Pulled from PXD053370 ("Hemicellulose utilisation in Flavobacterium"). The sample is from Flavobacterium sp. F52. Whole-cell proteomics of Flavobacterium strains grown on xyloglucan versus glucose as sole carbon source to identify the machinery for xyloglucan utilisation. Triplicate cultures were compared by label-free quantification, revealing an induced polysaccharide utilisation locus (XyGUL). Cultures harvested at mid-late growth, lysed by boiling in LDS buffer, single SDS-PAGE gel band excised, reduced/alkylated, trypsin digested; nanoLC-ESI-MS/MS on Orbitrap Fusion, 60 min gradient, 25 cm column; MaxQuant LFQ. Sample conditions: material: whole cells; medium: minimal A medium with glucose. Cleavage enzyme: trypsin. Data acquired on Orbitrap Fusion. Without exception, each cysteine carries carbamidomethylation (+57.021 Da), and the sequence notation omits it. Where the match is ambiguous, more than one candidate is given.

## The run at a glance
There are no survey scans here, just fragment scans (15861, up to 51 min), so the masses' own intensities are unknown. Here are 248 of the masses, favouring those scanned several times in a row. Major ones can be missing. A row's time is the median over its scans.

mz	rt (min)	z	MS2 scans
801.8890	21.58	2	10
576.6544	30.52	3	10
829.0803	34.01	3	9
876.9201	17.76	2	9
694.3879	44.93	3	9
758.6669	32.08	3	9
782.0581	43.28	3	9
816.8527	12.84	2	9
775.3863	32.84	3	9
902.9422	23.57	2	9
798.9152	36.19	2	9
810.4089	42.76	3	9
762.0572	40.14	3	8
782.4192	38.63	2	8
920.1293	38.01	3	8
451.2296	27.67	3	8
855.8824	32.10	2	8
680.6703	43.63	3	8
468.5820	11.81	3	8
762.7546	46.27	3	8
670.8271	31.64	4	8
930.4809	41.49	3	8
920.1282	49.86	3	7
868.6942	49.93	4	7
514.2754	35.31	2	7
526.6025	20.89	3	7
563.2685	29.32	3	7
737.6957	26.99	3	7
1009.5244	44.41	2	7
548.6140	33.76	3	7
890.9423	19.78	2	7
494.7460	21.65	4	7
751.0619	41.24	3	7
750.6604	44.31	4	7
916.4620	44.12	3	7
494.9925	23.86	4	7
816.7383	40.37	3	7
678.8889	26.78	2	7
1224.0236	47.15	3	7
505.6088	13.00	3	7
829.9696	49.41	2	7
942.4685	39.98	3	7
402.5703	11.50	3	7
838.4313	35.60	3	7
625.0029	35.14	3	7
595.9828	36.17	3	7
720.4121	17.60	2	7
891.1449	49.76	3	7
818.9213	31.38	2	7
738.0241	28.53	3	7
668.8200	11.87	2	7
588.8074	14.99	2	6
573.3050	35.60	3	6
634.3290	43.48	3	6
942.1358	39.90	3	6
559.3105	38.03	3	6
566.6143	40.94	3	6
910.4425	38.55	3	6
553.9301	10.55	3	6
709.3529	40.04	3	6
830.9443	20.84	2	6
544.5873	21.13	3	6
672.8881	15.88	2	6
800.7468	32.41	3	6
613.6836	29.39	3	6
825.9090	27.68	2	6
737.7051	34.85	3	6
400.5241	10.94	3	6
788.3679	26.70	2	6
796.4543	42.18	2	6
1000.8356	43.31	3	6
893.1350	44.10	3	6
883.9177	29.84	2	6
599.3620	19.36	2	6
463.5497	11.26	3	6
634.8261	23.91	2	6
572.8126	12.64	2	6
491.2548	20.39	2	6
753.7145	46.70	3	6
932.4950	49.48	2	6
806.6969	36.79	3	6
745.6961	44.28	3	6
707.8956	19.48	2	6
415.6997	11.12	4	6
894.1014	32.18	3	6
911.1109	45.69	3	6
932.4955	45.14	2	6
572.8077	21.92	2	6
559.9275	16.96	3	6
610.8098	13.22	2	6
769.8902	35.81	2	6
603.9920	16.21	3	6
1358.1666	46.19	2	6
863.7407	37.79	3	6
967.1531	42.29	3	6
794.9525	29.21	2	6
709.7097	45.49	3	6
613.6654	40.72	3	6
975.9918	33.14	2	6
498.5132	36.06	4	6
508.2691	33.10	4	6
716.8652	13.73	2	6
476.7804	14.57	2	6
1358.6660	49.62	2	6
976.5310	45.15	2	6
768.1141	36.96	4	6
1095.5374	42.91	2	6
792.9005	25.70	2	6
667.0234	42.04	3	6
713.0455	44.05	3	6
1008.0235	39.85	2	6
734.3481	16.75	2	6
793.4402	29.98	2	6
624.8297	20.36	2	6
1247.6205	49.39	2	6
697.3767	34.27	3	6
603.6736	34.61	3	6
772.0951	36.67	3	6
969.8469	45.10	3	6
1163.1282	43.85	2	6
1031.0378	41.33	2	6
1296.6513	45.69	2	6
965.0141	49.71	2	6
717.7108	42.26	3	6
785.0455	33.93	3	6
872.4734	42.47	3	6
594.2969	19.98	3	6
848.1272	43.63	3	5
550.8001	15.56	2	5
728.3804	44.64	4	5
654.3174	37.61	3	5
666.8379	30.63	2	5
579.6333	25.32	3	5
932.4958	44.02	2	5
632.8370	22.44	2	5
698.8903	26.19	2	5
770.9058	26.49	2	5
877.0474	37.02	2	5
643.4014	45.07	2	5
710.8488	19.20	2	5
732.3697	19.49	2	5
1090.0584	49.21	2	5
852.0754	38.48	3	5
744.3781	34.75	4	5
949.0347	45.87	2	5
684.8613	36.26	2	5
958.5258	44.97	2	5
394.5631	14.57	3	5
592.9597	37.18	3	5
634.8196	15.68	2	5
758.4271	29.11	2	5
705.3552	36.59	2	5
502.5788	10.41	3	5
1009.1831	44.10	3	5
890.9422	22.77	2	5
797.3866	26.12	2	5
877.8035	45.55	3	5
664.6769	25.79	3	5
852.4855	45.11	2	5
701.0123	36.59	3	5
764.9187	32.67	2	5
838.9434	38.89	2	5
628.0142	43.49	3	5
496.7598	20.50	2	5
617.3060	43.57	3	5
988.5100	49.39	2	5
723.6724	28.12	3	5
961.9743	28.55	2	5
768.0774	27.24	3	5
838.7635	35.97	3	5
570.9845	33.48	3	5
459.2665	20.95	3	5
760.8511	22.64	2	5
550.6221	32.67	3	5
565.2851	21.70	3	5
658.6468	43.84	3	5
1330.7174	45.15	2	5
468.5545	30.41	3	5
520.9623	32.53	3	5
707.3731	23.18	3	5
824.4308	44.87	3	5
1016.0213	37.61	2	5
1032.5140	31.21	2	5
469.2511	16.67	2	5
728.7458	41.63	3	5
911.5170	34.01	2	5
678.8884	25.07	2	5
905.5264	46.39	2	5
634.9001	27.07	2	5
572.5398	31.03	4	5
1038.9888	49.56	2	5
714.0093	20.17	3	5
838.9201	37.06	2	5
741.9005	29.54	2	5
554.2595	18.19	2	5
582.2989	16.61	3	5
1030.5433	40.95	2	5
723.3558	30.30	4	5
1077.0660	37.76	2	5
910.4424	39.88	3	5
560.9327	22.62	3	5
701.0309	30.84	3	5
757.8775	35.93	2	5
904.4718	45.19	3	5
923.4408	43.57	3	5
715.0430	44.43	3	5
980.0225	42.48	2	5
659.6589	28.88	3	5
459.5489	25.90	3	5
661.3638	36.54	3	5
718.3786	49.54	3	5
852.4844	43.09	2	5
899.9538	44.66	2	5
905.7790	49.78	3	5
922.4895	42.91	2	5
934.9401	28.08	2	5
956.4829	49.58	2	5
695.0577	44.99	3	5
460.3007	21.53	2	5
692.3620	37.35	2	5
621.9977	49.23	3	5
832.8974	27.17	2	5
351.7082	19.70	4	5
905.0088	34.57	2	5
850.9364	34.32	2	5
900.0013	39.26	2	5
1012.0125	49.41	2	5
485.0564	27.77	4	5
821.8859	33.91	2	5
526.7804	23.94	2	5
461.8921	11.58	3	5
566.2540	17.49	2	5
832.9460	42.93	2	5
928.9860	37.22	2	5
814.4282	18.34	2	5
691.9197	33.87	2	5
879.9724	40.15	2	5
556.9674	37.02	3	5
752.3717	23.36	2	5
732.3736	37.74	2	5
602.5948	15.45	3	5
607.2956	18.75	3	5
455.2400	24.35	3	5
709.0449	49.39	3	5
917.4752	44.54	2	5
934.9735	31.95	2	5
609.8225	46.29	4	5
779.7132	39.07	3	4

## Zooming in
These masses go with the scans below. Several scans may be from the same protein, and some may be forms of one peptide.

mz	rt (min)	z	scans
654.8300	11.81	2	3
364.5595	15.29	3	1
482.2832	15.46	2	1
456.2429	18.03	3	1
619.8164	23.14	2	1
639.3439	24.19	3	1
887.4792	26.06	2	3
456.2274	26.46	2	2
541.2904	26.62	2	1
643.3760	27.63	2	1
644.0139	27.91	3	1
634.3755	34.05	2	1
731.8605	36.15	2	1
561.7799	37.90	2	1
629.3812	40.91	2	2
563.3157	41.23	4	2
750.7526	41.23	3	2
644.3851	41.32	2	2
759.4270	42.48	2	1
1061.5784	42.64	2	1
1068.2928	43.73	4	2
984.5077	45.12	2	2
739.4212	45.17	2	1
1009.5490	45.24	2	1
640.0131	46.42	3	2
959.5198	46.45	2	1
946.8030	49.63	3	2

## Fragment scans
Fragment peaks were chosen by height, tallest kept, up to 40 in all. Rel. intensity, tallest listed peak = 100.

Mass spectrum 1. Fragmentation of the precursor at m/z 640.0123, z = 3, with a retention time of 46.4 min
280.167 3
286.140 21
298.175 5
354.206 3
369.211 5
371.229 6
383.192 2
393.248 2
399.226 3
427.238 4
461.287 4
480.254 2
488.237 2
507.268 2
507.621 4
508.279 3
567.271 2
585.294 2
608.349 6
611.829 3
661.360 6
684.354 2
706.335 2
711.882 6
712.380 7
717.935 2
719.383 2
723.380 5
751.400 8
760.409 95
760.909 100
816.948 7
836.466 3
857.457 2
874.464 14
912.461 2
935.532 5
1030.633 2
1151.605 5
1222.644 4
Fragment matches: y_3 = 461.287; y_4 = 608.349; y_5 = 723.380; y_6 = 836.466; y_7 = 935.532; y_9 = 1151.605; y_10 = 1222.644; y_10(2+) = 611.829; y_11(2+) = 661.360; y_12(2+) = 711.882; y_13(2+) = 760.409; y_14(2+) = 816.948; y_15(2+) = 874.464; b_3 = 286.140; b_4 = 399.226; y_13-18(2+) = 751.400; a_4 = 371.229; int. PTV-18 = 280.167; int. PTV = 298.175; int. PTVA = 369.211; y_12(2+) 13C = 712.380; y_13(2+) 13C = 760.909
First choice: GLDLPTVASEVLDFWKK, probability 0.99
Protein: Isoleucine--tRNA ligase (ileS, A0ABY0LDL5, Flavobacterium anhuiense)

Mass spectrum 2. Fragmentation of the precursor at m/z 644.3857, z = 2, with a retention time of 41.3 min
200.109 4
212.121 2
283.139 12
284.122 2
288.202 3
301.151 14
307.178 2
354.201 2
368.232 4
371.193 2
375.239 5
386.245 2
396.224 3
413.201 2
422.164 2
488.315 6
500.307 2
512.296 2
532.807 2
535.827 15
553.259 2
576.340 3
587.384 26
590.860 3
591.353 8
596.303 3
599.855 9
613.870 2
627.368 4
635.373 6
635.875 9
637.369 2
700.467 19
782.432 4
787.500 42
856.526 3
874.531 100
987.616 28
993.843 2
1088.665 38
Fragment matches: y_2 = 288.202; y_3 = 375.239; y_4 = 488.315; y_5 = 587.384; y_6 = 700.467; y_7 = 787.500; y_8 = 874.531; y_9 = 987.616; y_10 = 1088.665; b_3 = 301.151; y_8-18 = 856.526; y_10-18(2+) = 535.827; y_11-18(2+) = 599.855; b_3-18 = 283.139; b_3-17 = 284.122; b_4-18 = 396.224; b_8-18 = 782.432; parent-18(2+) = 635.373; parent-17(2+) = 635.875
First choice: AQTISSLVLSLR, probability 0.99
Protein: Isoleucine--tRNA ligase (ileS, A0ABY0LDL5, Flavobacterium anhuiense)

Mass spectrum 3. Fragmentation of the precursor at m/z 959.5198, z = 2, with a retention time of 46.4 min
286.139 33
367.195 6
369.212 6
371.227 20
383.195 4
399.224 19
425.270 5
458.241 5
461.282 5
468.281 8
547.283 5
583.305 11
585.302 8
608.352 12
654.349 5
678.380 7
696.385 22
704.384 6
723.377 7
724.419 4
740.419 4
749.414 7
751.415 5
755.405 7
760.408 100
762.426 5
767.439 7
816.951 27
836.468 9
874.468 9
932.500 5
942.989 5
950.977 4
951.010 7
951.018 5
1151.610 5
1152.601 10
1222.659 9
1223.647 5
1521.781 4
Same neutral mass as scan 1, at another charge and at about the same time. Shared peaks include scan 1's y_4, y_5, y_6, y_9, y_10, y_13(2+), y_14(2+) and y_15(2+).
Fragment matches: y_3 = 461.282; y_4 = 608.352; y_5 = 723.377; y_6 = 836.468; y_9 = 1151.610; y_10 = 1222.659; y_13(2+) = 760.408; y_14(2+) = 816.951; y_15(2+) = 874.468; b_3 = 286.139; b_4 = 399.224; b_7 = 696.385; b_8 = 767.439; y_13-18(2+) = 751.415; b_7-18 = 678.380; b_8-18 = 749.414; a_4 = 371.227; parent-17(2+) = 951.010; int. PTVA = 369.212
First choice: GLDLPTVASEVLDFWKK, probability 0.99
Protein: Isoleucine--tRNA ligase (ileS, A0ABY0LDL5, Flavobacterium anhuiense)

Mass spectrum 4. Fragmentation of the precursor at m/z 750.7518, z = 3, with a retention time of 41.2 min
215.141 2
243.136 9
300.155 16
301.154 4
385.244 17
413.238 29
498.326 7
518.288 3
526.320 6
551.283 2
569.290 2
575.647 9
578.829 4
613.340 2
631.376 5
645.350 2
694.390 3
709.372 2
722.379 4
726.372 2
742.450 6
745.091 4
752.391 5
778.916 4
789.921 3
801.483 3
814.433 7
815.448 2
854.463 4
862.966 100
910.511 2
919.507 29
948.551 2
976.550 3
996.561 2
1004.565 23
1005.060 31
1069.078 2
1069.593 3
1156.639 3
Fragment matches: y_4 = 518.288; y_5 = 631.376; y_7 = 801.483; y_8 = 948.551; y_10 = 1156.639; y_10(2+) = 578.829; y_13(2+) = 722.379; y_14(2+) = 778.916; y_15(2+) = 814.433; y_16(2+) = 862.966; y_17(2+) = 919.507; y_19(2+) = 1004.565; y_20(2+) = 1069.078; b_2 = 243.136; b_3 = 300.155; b_4 = 413.238; b_5 = 526.320; y_16-17(2+) = 854.463; y_17-18(2+) = 910.511; a_2 = 215.141; a_4 = 385.244; a_5 = 498.326; parent-17(3+) = 745.091; int. PAIESA = 569.290; y_19(2+) 13C = 1005.060
First choice: LEGIIPAIESAHAFAVLDQKK, probability 0.99
Protein: Tryptophan synthase beta chain (trpB, A0ABY0LUY4, Flavobacterium anhuiense)

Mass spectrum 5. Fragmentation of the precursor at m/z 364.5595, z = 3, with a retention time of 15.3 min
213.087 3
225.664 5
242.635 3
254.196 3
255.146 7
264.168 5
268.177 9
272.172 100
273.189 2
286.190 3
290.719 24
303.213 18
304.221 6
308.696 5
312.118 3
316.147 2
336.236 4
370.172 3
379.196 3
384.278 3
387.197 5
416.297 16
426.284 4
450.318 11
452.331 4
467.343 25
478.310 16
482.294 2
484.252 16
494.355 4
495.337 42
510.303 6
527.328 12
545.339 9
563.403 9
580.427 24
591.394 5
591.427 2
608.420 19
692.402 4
Fragment matches: y_2 = 272.172; y_3 = 387.197; y_4 = 484.252; y_8(2+) = 482.294; b_4 = 495.337; b_5 = 608.420; y_2-17 = 255.146; y_3-17 = 370.172; y_6-18 = 692.402; b_2-17 = 268.177; b_4-17 = 478.310; b_5-17 = 591.394; a_4 = 467.343; a_5 = 580.427; int. PD = 213.087
First choice: KRPLLPDPR, probability 0.99
Protein: Small ribosomal subunit protein uS7 (rpsG, A0A1G5J6L1, Flavobacterium anhuiense)

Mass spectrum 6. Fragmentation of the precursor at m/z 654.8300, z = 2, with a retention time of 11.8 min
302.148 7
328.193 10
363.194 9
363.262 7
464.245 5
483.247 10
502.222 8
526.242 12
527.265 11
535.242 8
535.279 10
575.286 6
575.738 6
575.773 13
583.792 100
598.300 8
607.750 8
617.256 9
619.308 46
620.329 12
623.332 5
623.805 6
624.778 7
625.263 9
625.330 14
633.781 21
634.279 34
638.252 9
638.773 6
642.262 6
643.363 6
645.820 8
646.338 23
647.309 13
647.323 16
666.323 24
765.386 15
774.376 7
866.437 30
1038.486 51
Fragment matches: y_3 = 363.194; y_4 = 464.245; y_5 = 535.279; y_6 = 666.323; y_7 = 765.386; y_8 = 866.437; y_10 = 1038.486; y_11(2+) = 583.792; y_12(2+) = 619.308; b_4 = 328.193; b_8 = 774.376; y_11-17(2+) = 575.286; b_7-18 = 625.330; parent-18(2+) = 645.820
First choice: AAKGDTVMATSTR, probability 0.99
Protein: Bifunctional aconitate hydratase 2/2-methylisocitrate dehydratase (NU08_1187, A0A444W1I3, Flavobacterium anhuiense)

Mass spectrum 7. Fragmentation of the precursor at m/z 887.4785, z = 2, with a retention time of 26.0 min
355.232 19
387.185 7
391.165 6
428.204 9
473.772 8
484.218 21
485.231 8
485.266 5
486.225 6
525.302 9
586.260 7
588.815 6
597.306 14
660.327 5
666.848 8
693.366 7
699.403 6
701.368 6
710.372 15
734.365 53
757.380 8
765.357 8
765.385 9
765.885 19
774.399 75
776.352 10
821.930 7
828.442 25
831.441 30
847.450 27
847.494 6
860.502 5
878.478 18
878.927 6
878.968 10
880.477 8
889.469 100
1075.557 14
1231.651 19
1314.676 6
Fragment matches: y_4 = 484.218; y_5 = 597.306; y_6 = 734.365; y_7 = 847.450; y_9 = 1075.557; y_11 = 1231.651; y_12(2+) = 666.848; y_13(2+) = 710.372; y_14(2+) = 774.399; b_3 = 355.232; b_7 = 699.403; b_8 = 828.442; y_12-18 = 1314.676; y_13-18(2+) = 701.368; y_14-18(2+) = 765.385; y_14-17(2+) = 765.885; y_15-18(2+) = 821.930; b_5-18 = 525.302; parent-18(2+) = 878.478; parent-17(2+) = 878.968; int. TGVE = 387.185
First choice: IIQSTGVEVIHLGHDR, probability 0.99
Protein: Fused isobutyryl-CoA mutase (scpA_1, A0AAC9GHU3, Flavobacterium anhuiense)

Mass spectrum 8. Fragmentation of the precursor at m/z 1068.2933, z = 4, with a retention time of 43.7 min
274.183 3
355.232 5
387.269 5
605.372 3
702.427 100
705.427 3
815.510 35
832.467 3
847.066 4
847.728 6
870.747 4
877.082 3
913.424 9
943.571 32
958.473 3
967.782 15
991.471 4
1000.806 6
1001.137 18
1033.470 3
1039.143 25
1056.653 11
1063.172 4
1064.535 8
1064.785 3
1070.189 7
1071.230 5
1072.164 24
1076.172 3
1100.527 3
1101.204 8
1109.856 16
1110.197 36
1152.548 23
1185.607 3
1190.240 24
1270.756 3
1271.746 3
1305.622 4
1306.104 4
Fragment matches: y_2 = 274.183; y_3 = 387.269; y_5 = 605.372; y_6 = 702.427; y_7 = 815.510; y_8 = 943.571; y_9 = 1056.653; y_11 = 1270.756; b_23(3+) = 847.066; b_24(2+) = 1305.622; b_24(3+) = 870.747; b_25(3+) = 913.424; b_26(3+) = 967.782; b_27(3+) = 1000.806; b_28(3+) = 1039.143; b_29(3+) = 1072.164; b_30(3+) = 1109.856; b_31(3+) = 1152.548; b_32(3+) = 1190.240; int. LQI = 355.232; b_27(3+) 13C = 1001.137; b_30(3+) 13C = 1110.197
First choice: KVSETFHVPTVTDIHTNEDADMAAQYVDVLQIPAFLVR, probability 0.90

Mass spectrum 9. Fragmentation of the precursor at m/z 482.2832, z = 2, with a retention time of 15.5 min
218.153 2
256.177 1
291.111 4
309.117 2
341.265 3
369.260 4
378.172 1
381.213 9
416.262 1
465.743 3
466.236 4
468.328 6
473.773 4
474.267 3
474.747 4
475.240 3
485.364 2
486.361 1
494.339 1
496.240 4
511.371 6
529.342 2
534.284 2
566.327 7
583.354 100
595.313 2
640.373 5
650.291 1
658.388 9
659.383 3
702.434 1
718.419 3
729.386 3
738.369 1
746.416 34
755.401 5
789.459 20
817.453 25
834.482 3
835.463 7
Fragment matches: y_2 = 218.153; y_3 = 381.213; y_4 = 496.240; y_5 = 595.313; b_2 = 256.177; b_3 = 369.260; b_4 = 468.328; b_5 = 583.354; b_6 = 746.416; b_7 = 817.453; y_7-18 = 789.459; b_5-17 = 566.327; b_6-17 = 729.386; a_3 = 341.265; a_6 = 718.419; parent-17(2+) = 473.773
First choice: RVIVDYAK, probability 0.99
Protein: DNA primase (BB050_03720, A0A1G5FPZ4, Flavobacterium anhuiense)

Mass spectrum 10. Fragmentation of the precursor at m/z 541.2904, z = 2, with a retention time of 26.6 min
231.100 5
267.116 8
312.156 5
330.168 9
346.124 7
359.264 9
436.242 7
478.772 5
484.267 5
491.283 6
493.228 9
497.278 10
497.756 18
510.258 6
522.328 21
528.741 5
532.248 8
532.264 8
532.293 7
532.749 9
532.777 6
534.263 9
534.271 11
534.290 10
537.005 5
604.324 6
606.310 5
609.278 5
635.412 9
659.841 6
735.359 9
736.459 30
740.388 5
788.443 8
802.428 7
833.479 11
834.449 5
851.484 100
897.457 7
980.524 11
Fragment matches: y_3 = 359.264; y_4 = 522.328; y_5 = 635.412; y_6 = 736.459; y_7 = 851.484; y_8 = 980.524; b_2 = 231.100; b_3 = 346.124; y_7-18 = 833.479; parent-17(2+) = 532.777; int. TIYL = 491.283; int. DTIY = 493.228
First choice: TEDTIYLVK, probability 0.99
Protein: DNA primase (BB050_03720, A0A1G5FPZ4, Flavobacterium anhuiense)

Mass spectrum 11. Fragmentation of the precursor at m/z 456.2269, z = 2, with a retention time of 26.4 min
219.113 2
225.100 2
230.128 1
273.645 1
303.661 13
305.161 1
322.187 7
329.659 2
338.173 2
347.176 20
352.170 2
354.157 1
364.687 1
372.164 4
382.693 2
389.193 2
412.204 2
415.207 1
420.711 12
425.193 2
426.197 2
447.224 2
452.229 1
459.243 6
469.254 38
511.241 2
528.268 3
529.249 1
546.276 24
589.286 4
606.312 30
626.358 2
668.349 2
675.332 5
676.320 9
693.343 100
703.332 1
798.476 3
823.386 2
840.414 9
Fragment matches: y_2 = 322.187; y_3 = 469.254; y_4 = 606.312; y_4(2+) = 303.661; y_5 = 693.343; y_5(2+) = 347.176; y_6 = 840.414; y_6(2+) = 420.711; b_2 = 219.113; y_2-17 = 305.161; y_3-17 = 452.229; y_4-17 = 589.286; y_5-18 = 675.332; y_5-17 = 676.320; y_5-18(2+) = 338.173; y_6-17 = 823.386; b_4-18 = 425.193; b_6-18(2+) = 364.687; parent-18(2+) = 447.224; int. SH = 225.100; int. FSH-18 = 354.157; int. FSH = 372.164; int. SHFR = 528.268
First choice: AFSHFRF, probability 0.99
Protein: Small ribosomal subunit protein uS7 (rpsG, A0A1G5J6L1, Flavobacterium anhuiense)

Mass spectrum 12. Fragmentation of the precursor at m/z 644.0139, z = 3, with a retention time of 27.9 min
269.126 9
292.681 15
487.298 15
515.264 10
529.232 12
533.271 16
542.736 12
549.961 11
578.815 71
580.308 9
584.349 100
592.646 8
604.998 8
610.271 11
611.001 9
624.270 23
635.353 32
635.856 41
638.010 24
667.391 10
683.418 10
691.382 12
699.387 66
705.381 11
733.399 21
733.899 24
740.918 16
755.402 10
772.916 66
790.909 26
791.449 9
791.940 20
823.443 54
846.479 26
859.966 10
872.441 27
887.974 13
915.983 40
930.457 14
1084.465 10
Fragment matches: y_9(2+) = 578.815; y_10(2+) = 635.353; y_11(2+) = 699.387; y_12(2+) = 772.916; y_13(2+) = 823.443; y_16(2+) = 915.983; b_6 = 533.271; y_11-64(2+) = 667.391; y_12-64(2+) = 740.918; y_13-64(2+) = 791.449; b_6-18 = 515.264; parent-18(3+) = 638.010; y_10(2+) 13C = 635.856
First choice: VGGATFQIPM[+15.9949]QIRPDRK, probability 0.90
Protein: Small ribosomal subunit protein uS7 (rpsG, A0A1G5J6L1, Flavobacterium anhuiense)

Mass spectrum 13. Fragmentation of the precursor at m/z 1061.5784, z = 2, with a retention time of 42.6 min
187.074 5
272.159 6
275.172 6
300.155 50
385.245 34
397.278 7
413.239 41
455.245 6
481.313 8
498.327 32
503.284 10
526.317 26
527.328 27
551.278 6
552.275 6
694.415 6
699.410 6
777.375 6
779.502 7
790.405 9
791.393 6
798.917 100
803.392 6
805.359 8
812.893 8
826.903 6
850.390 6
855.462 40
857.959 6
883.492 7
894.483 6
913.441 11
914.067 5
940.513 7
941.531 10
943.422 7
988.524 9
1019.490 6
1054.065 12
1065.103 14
Against scan 4, the neutral mass is about 128.09 Da lighter. Recurring here: that scan's b_3, b_4 and b_5. Moved by the same mass, divided by the ion's charge: scan 4's y_5 to 503.284 (y_4 here), y_16(2+) to 798.917 (y_15(2+) here), y_17(2+) to 855.462 (y_16(2+) here), y_19(2+) to 940.513 (y_18(2+) here).
Fragment matches: y_2 = 275.172; y_4 = 503.284; y_15(2+) = 798.917; y_16(2+) = 855.462; y_18(2+) = 940.513; b_3 = 300.155; b_4 = 413.239; b_5 = 526.317; b_7 = 694.415; b_19(2+) = 988.524; y_15-17(2+) = 790.405; a_3 = 272.159; a_4 = 385.245; a_5 = 498.327
First choice: LEGIIPAIESAHAFAVLDQK, probability 0.90
Protein: Tryptophan synthase beta chain (trpB, A0ABY0LUY4, Flavobacterium anhuiense)

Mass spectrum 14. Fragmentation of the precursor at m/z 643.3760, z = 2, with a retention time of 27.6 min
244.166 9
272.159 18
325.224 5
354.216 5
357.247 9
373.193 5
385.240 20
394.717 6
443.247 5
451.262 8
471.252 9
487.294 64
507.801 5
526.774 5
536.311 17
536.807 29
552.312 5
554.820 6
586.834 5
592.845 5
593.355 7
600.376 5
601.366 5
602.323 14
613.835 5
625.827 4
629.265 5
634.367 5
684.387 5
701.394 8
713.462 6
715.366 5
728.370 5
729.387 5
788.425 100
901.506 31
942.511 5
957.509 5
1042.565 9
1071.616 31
Fragment matches: y_4 = 487.294; y_5 = 602.323; y_6 = 701.394; y_7 = 788.425; y_7(2+) = 394.717; y_8 = 901.506; y_8(2+) = 451.262; y_9(2+) = 507.801; y_10 = 1071.616; y_10(2+) = 536.311; y_11(2+) = 592.845; b_3 = 272.159; b_4 = 385.240; a_3 = 244.166; a_4 = 357.247; parent-18(2+) = 634.367
First choice: TIGLISVDPSKR, probability 0.99
Protein: Fused isobutyryl-CoA mutase (scpA_1, A0AAC9GHU3, Flavobacterium anhuiense)

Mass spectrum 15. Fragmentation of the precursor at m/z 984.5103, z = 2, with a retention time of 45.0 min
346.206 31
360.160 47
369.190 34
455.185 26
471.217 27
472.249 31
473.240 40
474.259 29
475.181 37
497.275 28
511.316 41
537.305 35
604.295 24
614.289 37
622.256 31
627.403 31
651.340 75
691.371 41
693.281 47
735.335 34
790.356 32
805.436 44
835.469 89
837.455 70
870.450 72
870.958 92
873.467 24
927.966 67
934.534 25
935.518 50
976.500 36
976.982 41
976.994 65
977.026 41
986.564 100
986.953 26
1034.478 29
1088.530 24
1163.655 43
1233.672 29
Fragment matches: y_4 = 537.305; y_5 = 651.340; y_7 = 835.469; y_8 = 934.534; y_11 = 1233.672; y_15(2+) = 870.450; y_16(2+) = 927.966; b_3 = 360.160; b_4 = 473.240; b_6 = 735.335; b_9 = 1034.478; int. DMLD = 475.181; y_15(2+) 13C = 870.958
First choice: IDMLDFADLVALNKFDK, probability 0.99
Protein: Fused isobutyryl-CoA mutase (scpA_1, A0AAC9GHU3, Flavobacterium anhuiense)

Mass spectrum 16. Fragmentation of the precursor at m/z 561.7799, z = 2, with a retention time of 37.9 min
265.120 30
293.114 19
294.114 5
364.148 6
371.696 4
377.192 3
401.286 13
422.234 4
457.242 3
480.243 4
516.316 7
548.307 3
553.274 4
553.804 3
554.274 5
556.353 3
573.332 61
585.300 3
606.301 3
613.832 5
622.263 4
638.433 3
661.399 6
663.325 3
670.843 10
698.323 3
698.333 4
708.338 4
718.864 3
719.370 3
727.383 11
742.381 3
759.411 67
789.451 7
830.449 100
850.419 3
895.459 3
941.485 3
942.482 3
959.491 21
Fragment matches: y_3 = 401.286; y_4 = 516.316; y_5 = 573.332; y_6 = 759.411; y_7 = 830.449; y_8 = 959.491; y_8(2+) = 480.243; b_2 = 293.114; b_3 = 364.148; y_6-17 = 742.381; y_6-17(2+) = 371.696; y_8-18 = 941.485; a_2 = 265.120; parent-17(2+) = 553.274
First choice: YEAWGDILR, probability 0.99
Protein: Fused isobutyryl-CoA mutase (scpA_1, A0AAC9GHU3, Flavobacterium anhuiense)

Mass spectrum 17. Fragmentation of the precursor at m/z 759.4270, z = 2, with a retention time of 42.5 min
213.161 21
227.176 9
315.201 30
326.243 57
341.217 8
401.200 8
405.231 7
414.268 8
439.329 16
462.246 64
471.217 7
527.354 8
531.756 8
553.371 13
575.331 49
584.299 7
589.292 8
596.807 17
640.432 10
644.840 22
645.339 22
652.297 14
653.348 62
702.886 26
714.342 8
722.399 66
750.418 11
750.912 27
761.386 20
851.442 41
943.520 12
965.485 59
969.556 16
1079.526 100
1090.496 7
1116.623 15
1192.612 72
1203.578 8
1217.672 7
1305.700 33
Fragment matches: y_3 = 405.231; y_4 = 462.246; y_5 = 575.331; y_6 = 722.399; y_7 = 851.442; y_8 = 965.485; y_9 = 1079.526; y_10 = 1192.612; y_10(2+) = 596.807; y_11 = 1305.700; y_11(2+) = 653.348; y_12(2+) = 702.886; b_2 = 213.161; b_3 = 326.243; b_4 = 439.329; b_5 = 553.371; b_8 = 943.520; y_9-17(2+) = 531.756; y_11-17(2+) = 644.840; parent-18(2+) = 750.418; parent-17(2+) = 750.912; int. IL = 227.176; int. ILN = 341.217; int. LNNE = 471.217; y_11-17(2+) 13C = 645.339
First choice: IVILNNEFLGMVR, probability 0.99

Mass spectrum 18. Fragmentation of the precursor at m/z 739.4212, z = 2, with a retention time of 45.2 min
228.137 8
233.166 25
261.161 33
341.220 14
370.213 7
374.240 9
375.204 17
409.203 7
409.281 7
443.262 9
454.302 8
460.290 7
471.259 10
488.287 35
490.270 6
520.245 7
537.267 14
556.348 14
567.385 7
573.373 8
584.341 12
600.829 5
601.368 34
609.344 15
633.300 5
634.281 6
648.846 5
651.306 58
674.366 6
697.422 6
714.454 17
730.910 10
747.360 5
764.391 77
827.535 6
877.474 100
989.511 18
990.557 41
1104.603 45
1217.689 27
Fragment matches: y_3 = 409.203; y_4 = 537.267; y_5 = 651.306; y_6 = 764.391; y_7 = 877.474; y_8 = 990.557; y_9 = 1104.603; y_10 = 1217.689; y_10(2+) = 609.344; b_2 = 261.161; b_3 = 374.240; b_4 = 488.287; b_5 = 601.368; b_6 = 714.454; b_7 = 827.535; y_4-17 = 520.245; y_5-18 = 633.300; y_5-17 = 634.281; y_6-17 = 747.360; y_10-17(2+) = 600.829; y_11-17(2+) = 674.366; b_4-17 = 471.259; b_5-17 = 584.341; b_6-17 = 697.422; a_2 = 233.166; a_4 = 460.290; a_5 = 573.373; parent-17(2+) = 730.910; int. LNL = 341.220; int. FLN = 375.204; int. LNLL = 454.302
First choice: IFLNLLLNQFDK, probability 0.99
Protein: Fused isobutyryl-CoA mutase (scpA_1, A0AAC9GHU3, Flavobacterium anhuiense)

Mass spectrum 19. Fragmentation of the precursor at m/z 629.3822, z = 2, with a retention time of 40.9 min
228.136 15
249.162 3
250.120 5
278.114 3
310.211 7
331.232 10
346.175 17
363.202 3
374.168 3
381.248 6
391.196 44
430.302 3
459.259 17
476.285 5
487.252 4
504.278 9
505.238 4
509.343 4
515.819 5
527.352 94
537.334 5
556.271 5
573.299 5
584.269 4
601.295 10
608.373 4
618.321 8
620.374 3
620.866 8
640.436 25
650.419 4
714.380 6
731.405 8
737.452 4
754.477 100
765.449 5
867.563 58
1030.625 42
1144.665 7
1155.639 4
Fragment matches: y_3 = 331.232; y_4 = 430.302; y_5 = 527.352; y_6 = 640.436; y_7 = 754.477; y_8 = 867.563; y_9 = 1030.625; y_9(2+) = 515.819; y_10 = 1144.665; b_2 = 228.136; b_3 = 391.196; b_4 = 504.278; b_5 = 618.321; b_6 = 731.405; y_7-17 = 737.452; b_3-17 = 374.168; b_4-17 = 487.252; b_5-17 = 601.295; b_6-17 = 714.380; a_3 = 363.202; a_4 = 476.285; parent-18(2+) = 620.374; parent-17(2+) = 620.866; int. NY-28 = 250.120; int. NY = 278.114; int. IPV = 310.211; int. PVLA = 381.248; int. NYLN = 505.238
First choice: LNYLNIPVLAK, probability 0.99
Protein: Outer membrane protein beta-barrel domain-containing protein (SAMN02927916_3821, A0ABY0M0P6, Flavobacterium anhuiense)

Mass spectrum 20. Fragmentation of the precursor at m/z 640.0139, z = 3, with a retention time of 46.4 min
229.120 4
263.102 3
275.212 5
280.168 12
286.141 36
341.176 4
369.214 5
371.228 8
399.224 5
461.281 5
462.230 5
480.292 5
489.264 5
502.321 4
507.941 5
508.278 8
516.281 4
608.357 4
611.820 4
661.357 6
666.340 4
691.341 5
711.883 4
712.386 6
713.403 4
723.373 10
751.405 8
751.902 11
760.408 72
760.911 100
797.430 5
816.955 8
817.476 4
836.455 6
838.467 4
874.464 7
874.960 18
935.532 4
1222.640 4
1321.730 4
The same precursor as scan 1 and at about the same time. Shared peaks include scan 1's y_7, y_10, y_10(2+), y_11(2+), y_12(2+), y_13(2+), y_14(2+) and y_15(2+).
Fragment matches: y_2 = 275.212; y_3 = 461.281; y_4 = 608.357; y_5 = 723.373; y_6 = 836.455; y_7 = 935.532; y_10 = 1222.640; y_10(2+) = 611.820; y_11 = 1321.730; y_11(2+) = 661.357; y_12(2+) = 711.883; y_13(2+) = 760.408; y_14(2+) = 816.955; y_15(2+) = 874.464; b_3 = 286.141; b_4 = 399.224; y_13-18(2+) = 751.405; y_13-17(2+) = 751.902; a_4 = 371.228; int. DF = 263.102; int. PTVA = 369.214; y_13(2+) 13C = 760.911
First choice: GLDLPTVASEVLDFWKK, probability 0.99
Protein: Isoleucine--tRNA ligase (ileS, A0ABY0LDL5, Flavobacterium anhuiense)

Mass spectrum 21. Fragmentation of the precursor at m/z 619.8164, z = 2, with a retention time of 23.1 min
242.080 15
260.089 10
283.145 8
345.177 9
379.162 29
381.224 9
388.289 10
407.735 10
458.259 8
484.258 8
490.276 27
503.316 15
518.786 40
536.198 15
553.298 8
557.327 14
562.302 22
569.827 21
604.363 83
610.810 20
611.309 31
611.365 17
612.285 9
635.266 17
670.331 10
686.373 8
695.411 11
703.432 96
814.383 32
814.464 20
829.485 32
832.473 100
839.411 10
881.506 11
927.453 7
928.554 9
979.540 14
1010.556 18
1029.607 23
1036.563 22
Fragment matches: y_3 = 388.289; y_4 = 503.316; y_5 = 604.363; y_6 = 703.432; y_7 = 832.473; y_8 = 979.540; y_8(2+) = 490.276; y_9 = 1036.563; y_9(2+) = 518.786; y_10(2+) = 562.302; b_3 = 260.089; b_5 = 536.198; b_6 = 635.266; y_7-18 = 814.464; y_7-18(2+) = 407.735; y_10-18(2+) = 553.298; b_3-18 = 242.080; parent-18(2+) = 610.810; int. TDK = 345.177; int. TDKI = 458.259
First choice: DSGFEVTDKIK, probability 0.99
Protein: Isoleucine--tRNA ligase (ileS, A0ABY0LDL5, Flavobacterium anhuiense)

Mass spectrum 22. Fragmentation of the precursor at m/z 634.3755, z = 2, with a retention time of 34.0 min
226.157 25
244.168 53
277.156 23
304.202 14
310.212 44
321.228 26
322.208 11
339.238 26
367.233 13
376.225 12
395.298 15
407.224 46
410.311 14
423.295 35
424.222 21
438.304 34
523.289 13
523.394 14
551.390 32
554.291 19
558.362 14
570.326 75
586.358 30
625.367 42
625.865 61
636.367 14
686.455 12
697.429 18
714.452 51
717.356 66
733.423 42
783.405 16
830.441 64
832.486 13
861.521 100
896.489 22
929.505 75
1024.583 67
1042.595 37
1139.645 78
Fragment matches: y_2 = 244.168; y_3 = 407.224; y_4 = 554.291; y_5 = 717.356; y_6 = 830.441; y_7 = 929.505; y_8 = 1042.595; y_9 = 1139.645; y_9(2+) = 570.326; b_2 = 226.157; b_3 = 339.238; b_4 = 438.304; b_5 = 551.390; b_6 = 714.452; b_7 = 861.521; b_8 = 1024.583; b_3-18 = 321.228; b_3-17 = 322.208; b_6-17 = 697.429; a_4 = 410.311; a_5 = 523.394; a_6 = 686.455; parent-18(2+) = 625.367; parent-17(2+) = 625.865; int. IY = 277.156; int. PLV = 310.212; int. VIY = 376.225; int. PLVI = 423.295; int. IYF = 424.222; int. VIYF = 523.289; int. PLVIY = 586.358; int. PLVIYF = 733.423
First choice: KPLVIYFYPK, probability 0.99
Protein: thioredoxin-dependent peroxiredoxin (NU08_4375, A0A444VSL1, Flavobacterium anhuiense)

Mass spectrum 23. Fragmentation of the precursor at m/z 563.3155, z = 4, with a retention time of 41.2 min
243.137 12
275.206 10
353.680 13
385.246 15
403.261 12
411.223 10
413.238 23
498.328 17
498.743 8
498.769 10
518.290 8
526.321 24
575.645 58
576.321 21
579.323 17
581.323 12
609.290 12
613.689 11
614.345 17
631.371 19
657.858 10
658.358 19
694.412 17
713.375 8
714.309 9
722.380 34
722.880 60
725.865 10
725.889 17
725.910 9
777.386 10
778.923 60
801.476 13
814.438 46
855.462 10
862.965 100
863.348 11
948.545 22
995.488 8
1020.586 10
Same neutral mass as scan 4, in a different charge state and at about the same time. Shared peaks include scan 4's y_4, y_5, y_7, y_8, y_13(2+), y_14(2+), y_15(2+) and y_16(2+).
Fragment matches: y_2 = 275.206; y_3 = 403.261; y_4 = 518.290; y_5 = 631.371; y_7 = 801.476; y_8 = 948.545; y_11(2+) = 614.345; y_12(2+) = 657.858; y_13(2+) = 722.380; y_14(2+) = 778.923; y_15(2+) = 814.438; y_16(2+) = 862.965; y_16(3+) = 575.645; b_4 = 413.238; b_5 = 526.321; b_7 = 694.412; y_13-18(2+) = 713.375; a_4 = 385.246; a_5 = 498.328; int. PAIE = 411.223
First choice: LEGIIPAIESAHAFAVLDQKK, probability 0.99
Protein: Tryptophan synthase beta chain (trpB, A0ABY0LUY4, Flavobacterium anhuiense)

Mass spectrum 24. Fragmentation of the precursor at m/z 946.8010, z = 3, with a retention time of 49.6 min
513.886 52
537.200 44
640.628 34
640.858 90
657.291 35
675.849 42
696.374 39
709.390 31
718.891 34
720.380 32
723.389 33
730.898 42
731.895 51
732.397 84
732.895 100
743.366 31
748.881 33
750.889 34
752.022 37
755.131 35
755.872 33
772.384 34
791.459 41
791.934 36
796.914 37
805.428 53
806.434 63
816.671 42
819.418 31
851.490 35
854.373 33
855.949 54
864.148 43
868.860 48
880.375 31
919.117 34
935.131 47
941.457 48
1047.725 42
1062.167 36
Fragment matches: y_7 = 880.375; b_13(2+) = 696.374; b_14(2+) = 731.895; b_15(2+) = 805.428; b_16(2+) = 855.949; b_14-17(2+) = 723.389; b_15-17(2+) = 796.914; b_14(2+) 13C = 732.397; b_14(2+) 13C2 = 732.895
First choice: IIEVHIGTLTADQAFTFTDWTAEMK, probability 0.60
Protein: Bifunctional aconitate hydratase 2/2-methylisocitrate dehydratase (NU08_1187, A0A444W1I3, Flavobacterium anhuiense), if the peptide is right

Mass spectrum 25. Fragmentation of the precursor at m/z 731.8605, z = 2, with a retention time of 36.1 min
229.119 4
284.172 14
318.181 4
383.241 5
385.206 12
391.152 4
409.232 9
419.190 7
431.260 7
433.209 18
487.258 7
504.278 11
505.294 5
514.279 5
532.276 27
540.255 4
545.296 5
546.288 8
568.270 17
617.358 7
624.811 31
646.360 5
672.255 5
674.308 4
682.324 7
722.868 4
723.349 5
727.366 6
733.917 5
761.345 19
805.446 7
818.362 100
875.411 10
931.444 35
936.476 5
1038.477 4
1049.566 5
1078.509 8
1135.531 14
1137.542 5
Fragment matches: y_2 = 284.172; y_3 = 383.241; y_4 = 514.279; y_5 = 674.308; y_6 = 761.345; y_7 = 818.362; y_8 = 931.444; y_9 = 1078.509; y_10 = 1135.531; y_10(2+) = 568.270; y_11(2+) = 624.811; y_12(2+) = 682.324; b_4 = 385.206; b_5 = 532.276; a_5 = 504.278; parent-17(2+) = 723.349; int. DL = 229.119; int. LGF = 318.181; int. LGFI = 431.260; int. DLGF = 433.209
First choice: VDLGFIGSCMVHK, probability 0.99
Protein: Bifunctional aconitate hydratase 2/2-methylisocitrate dehydratase (NU08_1187, A0A444W1I3, Flavobacterium anhuiense)

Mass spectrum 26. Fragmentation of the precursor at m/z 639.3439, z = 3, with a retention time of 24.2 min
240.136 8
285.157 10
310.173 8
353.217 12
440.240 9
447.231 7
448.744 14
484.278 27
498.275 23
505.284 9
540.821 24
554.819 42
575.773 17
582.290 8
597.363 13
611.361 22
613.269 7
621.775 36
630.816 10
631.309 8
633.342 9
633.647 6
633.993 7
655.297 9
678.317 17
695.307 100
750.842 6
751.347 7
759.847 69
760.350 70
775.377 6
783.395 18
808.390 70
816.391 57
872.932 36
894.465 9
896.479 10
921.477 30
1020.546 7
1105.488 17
Fragment matches: y_6 = 695.307; y_7 = 808.390; y_8 = 921.477; y_9 = 1020.546; y_16(2+) = 894.465; b_6 = 655.297; b_7 = 783.395; b_8 = 896.479; b_8(2+) = 448.744; b_9(2+) = 498.275; b_10(2+) = 554.819; b_11(2+) = 611.361; parent-18(3+) = 633.342
First choice: KPQEGDKIVILGGENYR, probability 0.90

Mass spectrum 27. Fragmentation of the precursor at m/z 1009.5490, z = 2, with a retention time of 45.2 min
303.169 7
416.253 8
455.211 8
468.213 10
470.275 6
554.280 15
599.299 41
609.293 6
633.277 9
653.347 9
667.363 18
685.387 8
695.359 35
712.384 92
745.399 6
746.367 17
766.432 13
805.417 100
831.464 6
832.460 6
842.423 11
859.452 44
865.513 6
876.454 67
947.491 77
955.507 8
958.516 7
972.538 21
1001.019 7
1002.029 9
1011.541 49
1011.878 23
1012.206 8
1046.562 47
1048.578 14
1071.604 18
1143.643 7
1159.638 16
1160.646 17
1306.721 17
Fragment matches: y_5 = 609.293; y_7 = 805.417; y_8 = 876.454; y_9 = 947.491; y_10 = 1046.562; y_11 = 1159.638; y_12 = 1306.721; b_5 = 599.299; b_6 = 712.384; b_7 = 859.452; b_8 = 972.538; b_9 = 1071.604; b_6-17 = 695.359; b_7-17 = 842.423; b_8-17 = 955.507; y_11 13C = 1160.646
First choice: ILEENIFIVAAPVFQ[+0.9840]SAR, probability 0.85

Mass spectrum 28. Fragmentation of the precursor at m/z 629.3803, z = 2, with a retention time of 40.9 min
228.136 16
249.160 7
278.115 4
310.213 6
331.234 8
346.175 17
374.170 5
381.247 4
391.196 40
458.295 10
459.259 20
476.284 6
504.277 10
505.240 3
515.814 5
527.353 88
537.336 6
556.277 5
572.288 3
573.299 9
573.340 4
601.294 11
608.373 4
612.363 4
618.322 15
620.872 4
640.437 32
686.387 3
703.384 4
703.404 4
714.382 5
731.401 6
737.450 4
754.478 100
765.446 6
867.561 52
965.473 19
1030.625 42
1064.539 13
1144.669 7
The same precursor as scan 19 and at about the same time. The peaks in common include scan 19's y_3, y_5, y_6, y_7, y_8, y_9, y_9(2+) and y_10.
Fragment matches: y_3 = 331.234; y_5 = 527.353; y_6 = 640.437; y_7 = 754.478; y_8 = 867.561; y_9 = 1030.625; y_9(2+) = 515.814; y_10 = 1144.669; b_2 = 228.136; b_3 = 391.196; b_4 = 504.277; b_5 = 618.322; b_6 = 731.401; y_7-17 = 737.450; b_3-17 = 374.170; b_5-17 = 601.294; b_6-17 = 714.382; a_4 = 476.284; parent-17(2+) = 620.872; int. IPV = 310.213; int. PVLA = 381.247; int. NYLN = 505.240
First choice: LNYLNIPVLAK, probability 0.99
Protein: Outer membrane protein beta-barrel domain-containing protein (SAMN02927916_3821, A0ABY0M0P6, Flavobacterium anhuiense)

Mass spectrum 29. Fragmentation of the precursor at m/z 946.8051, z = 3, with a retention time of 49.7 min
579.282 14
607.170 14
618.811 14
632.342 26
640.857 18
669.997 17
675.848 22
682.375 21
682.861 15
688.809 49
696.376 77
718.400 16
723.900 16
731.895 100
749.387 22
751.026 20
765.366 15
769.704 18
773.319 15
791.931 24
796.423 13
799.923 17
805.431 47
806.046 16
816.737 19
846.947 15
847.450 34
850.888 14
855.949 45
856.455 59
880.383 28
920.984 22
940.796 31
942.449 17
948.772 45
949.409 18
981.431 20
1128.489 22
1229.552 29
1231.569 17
Fragment matches: y_5 = 579.282; y_6 = 765.366; y_7 = 880.383; y_8 = 981.431; y_9 = 1128.489; y_10 = 1229.552; y_11(2+) = 688.809; b_12(2+) = 632.342; b_13(2+) = 696.376; b_14(2+) = 731.895; b_15(2+) = 805.431; b_16(2+) = 855.949; b_15-18(2+) = 796.423; b_16-18(2+) = 846.947; b_16-17(2+) = 847.450; b_17-17(2+) = 920.984; parent-18(3+) = 940.796; b_16(2+) 13C = 856.455
First choice: IIEVHIGTLTADQAFTFTDWTAEMK, probability 0.90
Protein: Bifunctional aconitate hydratase 2/2-methylisocitrate dehydratase (NU08_1187, A0A444W1I3, Flavobacterium anhuiense)

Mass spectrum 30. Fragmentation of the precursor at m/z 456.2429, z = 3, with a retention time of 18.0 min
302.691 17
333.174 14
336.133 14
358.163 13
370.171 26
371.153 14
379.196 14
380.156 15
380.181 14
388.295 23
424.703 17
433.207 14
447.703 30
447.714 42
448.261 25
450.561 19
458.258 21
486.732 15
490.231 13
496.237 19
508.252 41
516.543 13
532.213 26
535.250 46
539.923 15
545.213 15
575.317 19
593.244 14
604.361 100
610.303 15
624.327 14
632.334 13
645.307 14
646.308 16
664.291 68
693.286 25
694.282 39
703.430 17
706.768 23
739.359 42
Relative to scan 21, the neutral mass is about 128.09 Da heavier. Recurring here: that scan's y_3, y_5 and y_6. Shifted by that mass: that scan's b_5 to 664.291 (b_6 here).
Fragment matches: y_3 = 388.295; y_5 = 604.361; y_5(2+) = 302.691; y_6 = 703.430; b_5 = 535.250; b_6 = 664.291; b_9(2+) = 490.231; b_4-18 = 370.171; b_4-17 = 371.153; parent-17(3+) = 450.561; int. GFEV = 433.207; int. TDKI = 458.258
First choice: KDSGFEVTDKIK, probability 0.90
Protein: Isoleucine--tRNA ligase (ileS, A0ABY0LDL5, Flavobacterium anhuiense)

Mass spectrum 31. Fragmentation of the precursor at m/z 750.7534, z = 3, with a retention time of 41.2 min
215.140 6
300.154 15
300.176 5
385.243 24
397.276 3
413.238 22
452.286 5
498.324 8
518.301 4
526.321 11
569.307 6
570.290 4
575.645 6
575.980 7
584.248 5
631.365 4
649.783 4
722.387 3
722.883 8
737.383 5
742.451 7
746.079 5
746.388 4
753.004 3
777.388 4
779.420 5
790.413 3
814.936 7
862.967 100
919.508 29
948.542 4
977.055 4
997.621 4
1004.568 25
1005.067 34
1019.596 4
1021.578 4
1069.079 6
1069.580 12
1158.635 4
The same precursor as scan 4 and at about the same time. Recurring here: that scan's y_4, y_5, y_8, y_13(2+), y_16(2+), y_17(2+), y_19(2+) and y_20(2+).
Fragment matches: y_4 = 518.301; y_5 = 631.365; y_8 = 948.542; y_9 = 1019.596; y_13(2+) = 722.387; y_16(2+) = 862.967; y_17(2+) = 919.508; y_19(2+) = 1004.568; y_20(2+) = 1069.079; b_3 = 300.154; b_4 = 413.238; b_5 = 526.321; a_2 = 215.140; a_4 = 385.243; a_5 = 498.324; y_19(2+) 13C = 1005.067; y_20(2+) 13C = 1069.580
First choice: LEGIIPAIESAHAFAVLDQKK, probability 0.99
Protein: Tryptophan synthase beta chain (trpB, A0ABY0LUY4, Flavobacterium anhuiense)

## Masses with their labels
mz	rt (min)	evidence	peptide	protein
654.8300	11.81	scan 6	AAKGDTVMATSTR	Bifunctional aconitate hydratase 2/2-methylisocitrate dehydratase (A0A444W1I3)
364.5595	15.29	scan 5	KRPLLPDPR	rpsG
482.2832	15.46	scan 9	RVIVDYAK	DNA primase (A0A1G5FPZ4)
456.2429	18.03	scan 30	KDSGFEVTDKIK	ileS
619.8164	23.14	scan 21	DSGFEVTDKIK	ileS
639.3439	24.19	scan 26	KPQEGDKIVILGGENYR	-
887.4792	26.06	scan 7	IIQSTGVEVIHLGHDR	Fused isobutyryl-CoA mutase (A0AAC9GHU3)
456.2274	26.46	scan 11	AFSHFRF	rpsG
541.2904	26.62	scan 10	TEDTIYLVK	DNA primase (A0A1G5FPZ4)
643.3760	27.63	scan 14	TIGLISVDPSKR	Fused isobutyryl-CoA mutase (A0AAC9GHU3)
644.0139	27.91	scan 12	VGGATFQIPM[+15.9949]QIRPDRK	rpsG
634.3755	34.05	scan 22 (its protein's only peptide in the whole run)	KPLVIYFYPK	thioredoxin-dependent peroxiredoxin (A0A444VSL1) (rests on one peptide)
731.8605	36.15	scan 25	VDLGFIGSCMVHK	Bifunctional aconitate hydratase 2/2-methylisocitrate dehydratase (A0A444W1I3)
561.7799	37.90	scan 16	YEAWGDILR	Fused isobutyryl-CoA mutase (A0AAC9GHU3)
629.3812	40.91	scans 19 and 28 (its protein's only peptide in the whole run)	LNYLNIPVLAK	Outer membrane protein beta-barrel domain-containing protein (A0ABY0M0P6) (rests on one peptide)
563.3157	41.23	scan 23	LEGIIPAIESAHAFAVLDQKK	trpB
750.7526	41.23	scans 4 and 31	LEGIIPAIESAHAFAVLDQKK	trpB
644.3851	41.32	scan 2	AQTISSLVLSLR	ileS
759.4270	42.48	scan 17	IVILNNEFLGMVR	-
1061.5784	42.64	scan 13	LEGIIPAIESAHAFAVLDQK	trpB
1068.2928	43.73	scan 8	KVSETFHVPTVTDIHTNEDADMAAQYVDVLQIPAFLVR	-
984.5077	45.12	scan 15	IDMLDFADLVALNKFDK	Fused isobutyryl-CoA mutase (A0AAC9GHU3)
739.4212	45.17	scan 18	IFLNLLLNQFDK	Fused isobutyryl-CoA mutase (A0AAC9GHU3)
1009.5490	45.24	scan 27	ILEENIFIVAAPVFQ[+0.9840]SAR	-
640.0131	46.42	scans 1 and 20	GLDLPTVASEVLDFWKK	ileS
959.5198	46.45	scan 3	GLDLPTVASEVLDFWKK	ileS
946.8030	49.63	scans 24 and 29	IIEVHIGTLTADQAFTFTDWTAEMK	Bifunctional aconitate hydratase 2/2-methylisocitrate dehydratase (A0A444W1I3)

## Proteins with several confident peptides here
- Scans 1, 2, 3, 20, 21 and 30: 4 peptides of Isoleucine--tRNA ligase (ileS, A0ABY0LDL5, Flavobacterium anhuiense). These scans cover residues 10-26, 897-908 and 1068-1079 of its 1133 residues.
- Scans 4, 13, 23 and 31: 2 peptides of Tryptophan synthase beta chain (trpB, A0ABY0LUY4, Flavobacterium anhuiense). These scans cover residues 345-365 of its 393 residues.
- Scans 5, 11 and 12: 3 peptides of Small ribosomal subunit protein uS7 (rpsG, A0A1G5J6L1, Flavobacterium anhuiense). These scans cover residues 8-16, 82-98 and 152-158 of its 158 residues.
- Scans 6, 25 and 29: 3 peptides of Bifunctional aconitate hydratase 2/2-methylisocitrate dehydratase (NU08_1187, A0A444W1I3, Flavobacterium anhuiense). These scans cover residues 608-632, 748-760 and 850-862 of its 923 residues. Scan 24 may belong here too.
- Scans 7, 14, 15, 16 and 18: 5 peptides of Fused isobutyryl-CoA mutase (scpA_1, A0AAC9GHU3, Flavobacterium anhuiense). These scans cover residues 35-50, 228-239, 331-347, 498-509 and 568-576 of its 1146 residues.
- Scans 9 and 10: 2 peptides of DNA primase (BB050_03720, A0A1G5FPZ4, Flavobacterium anhuiense). These scans cover residues 3-10 and 50-58 of its 137 residues.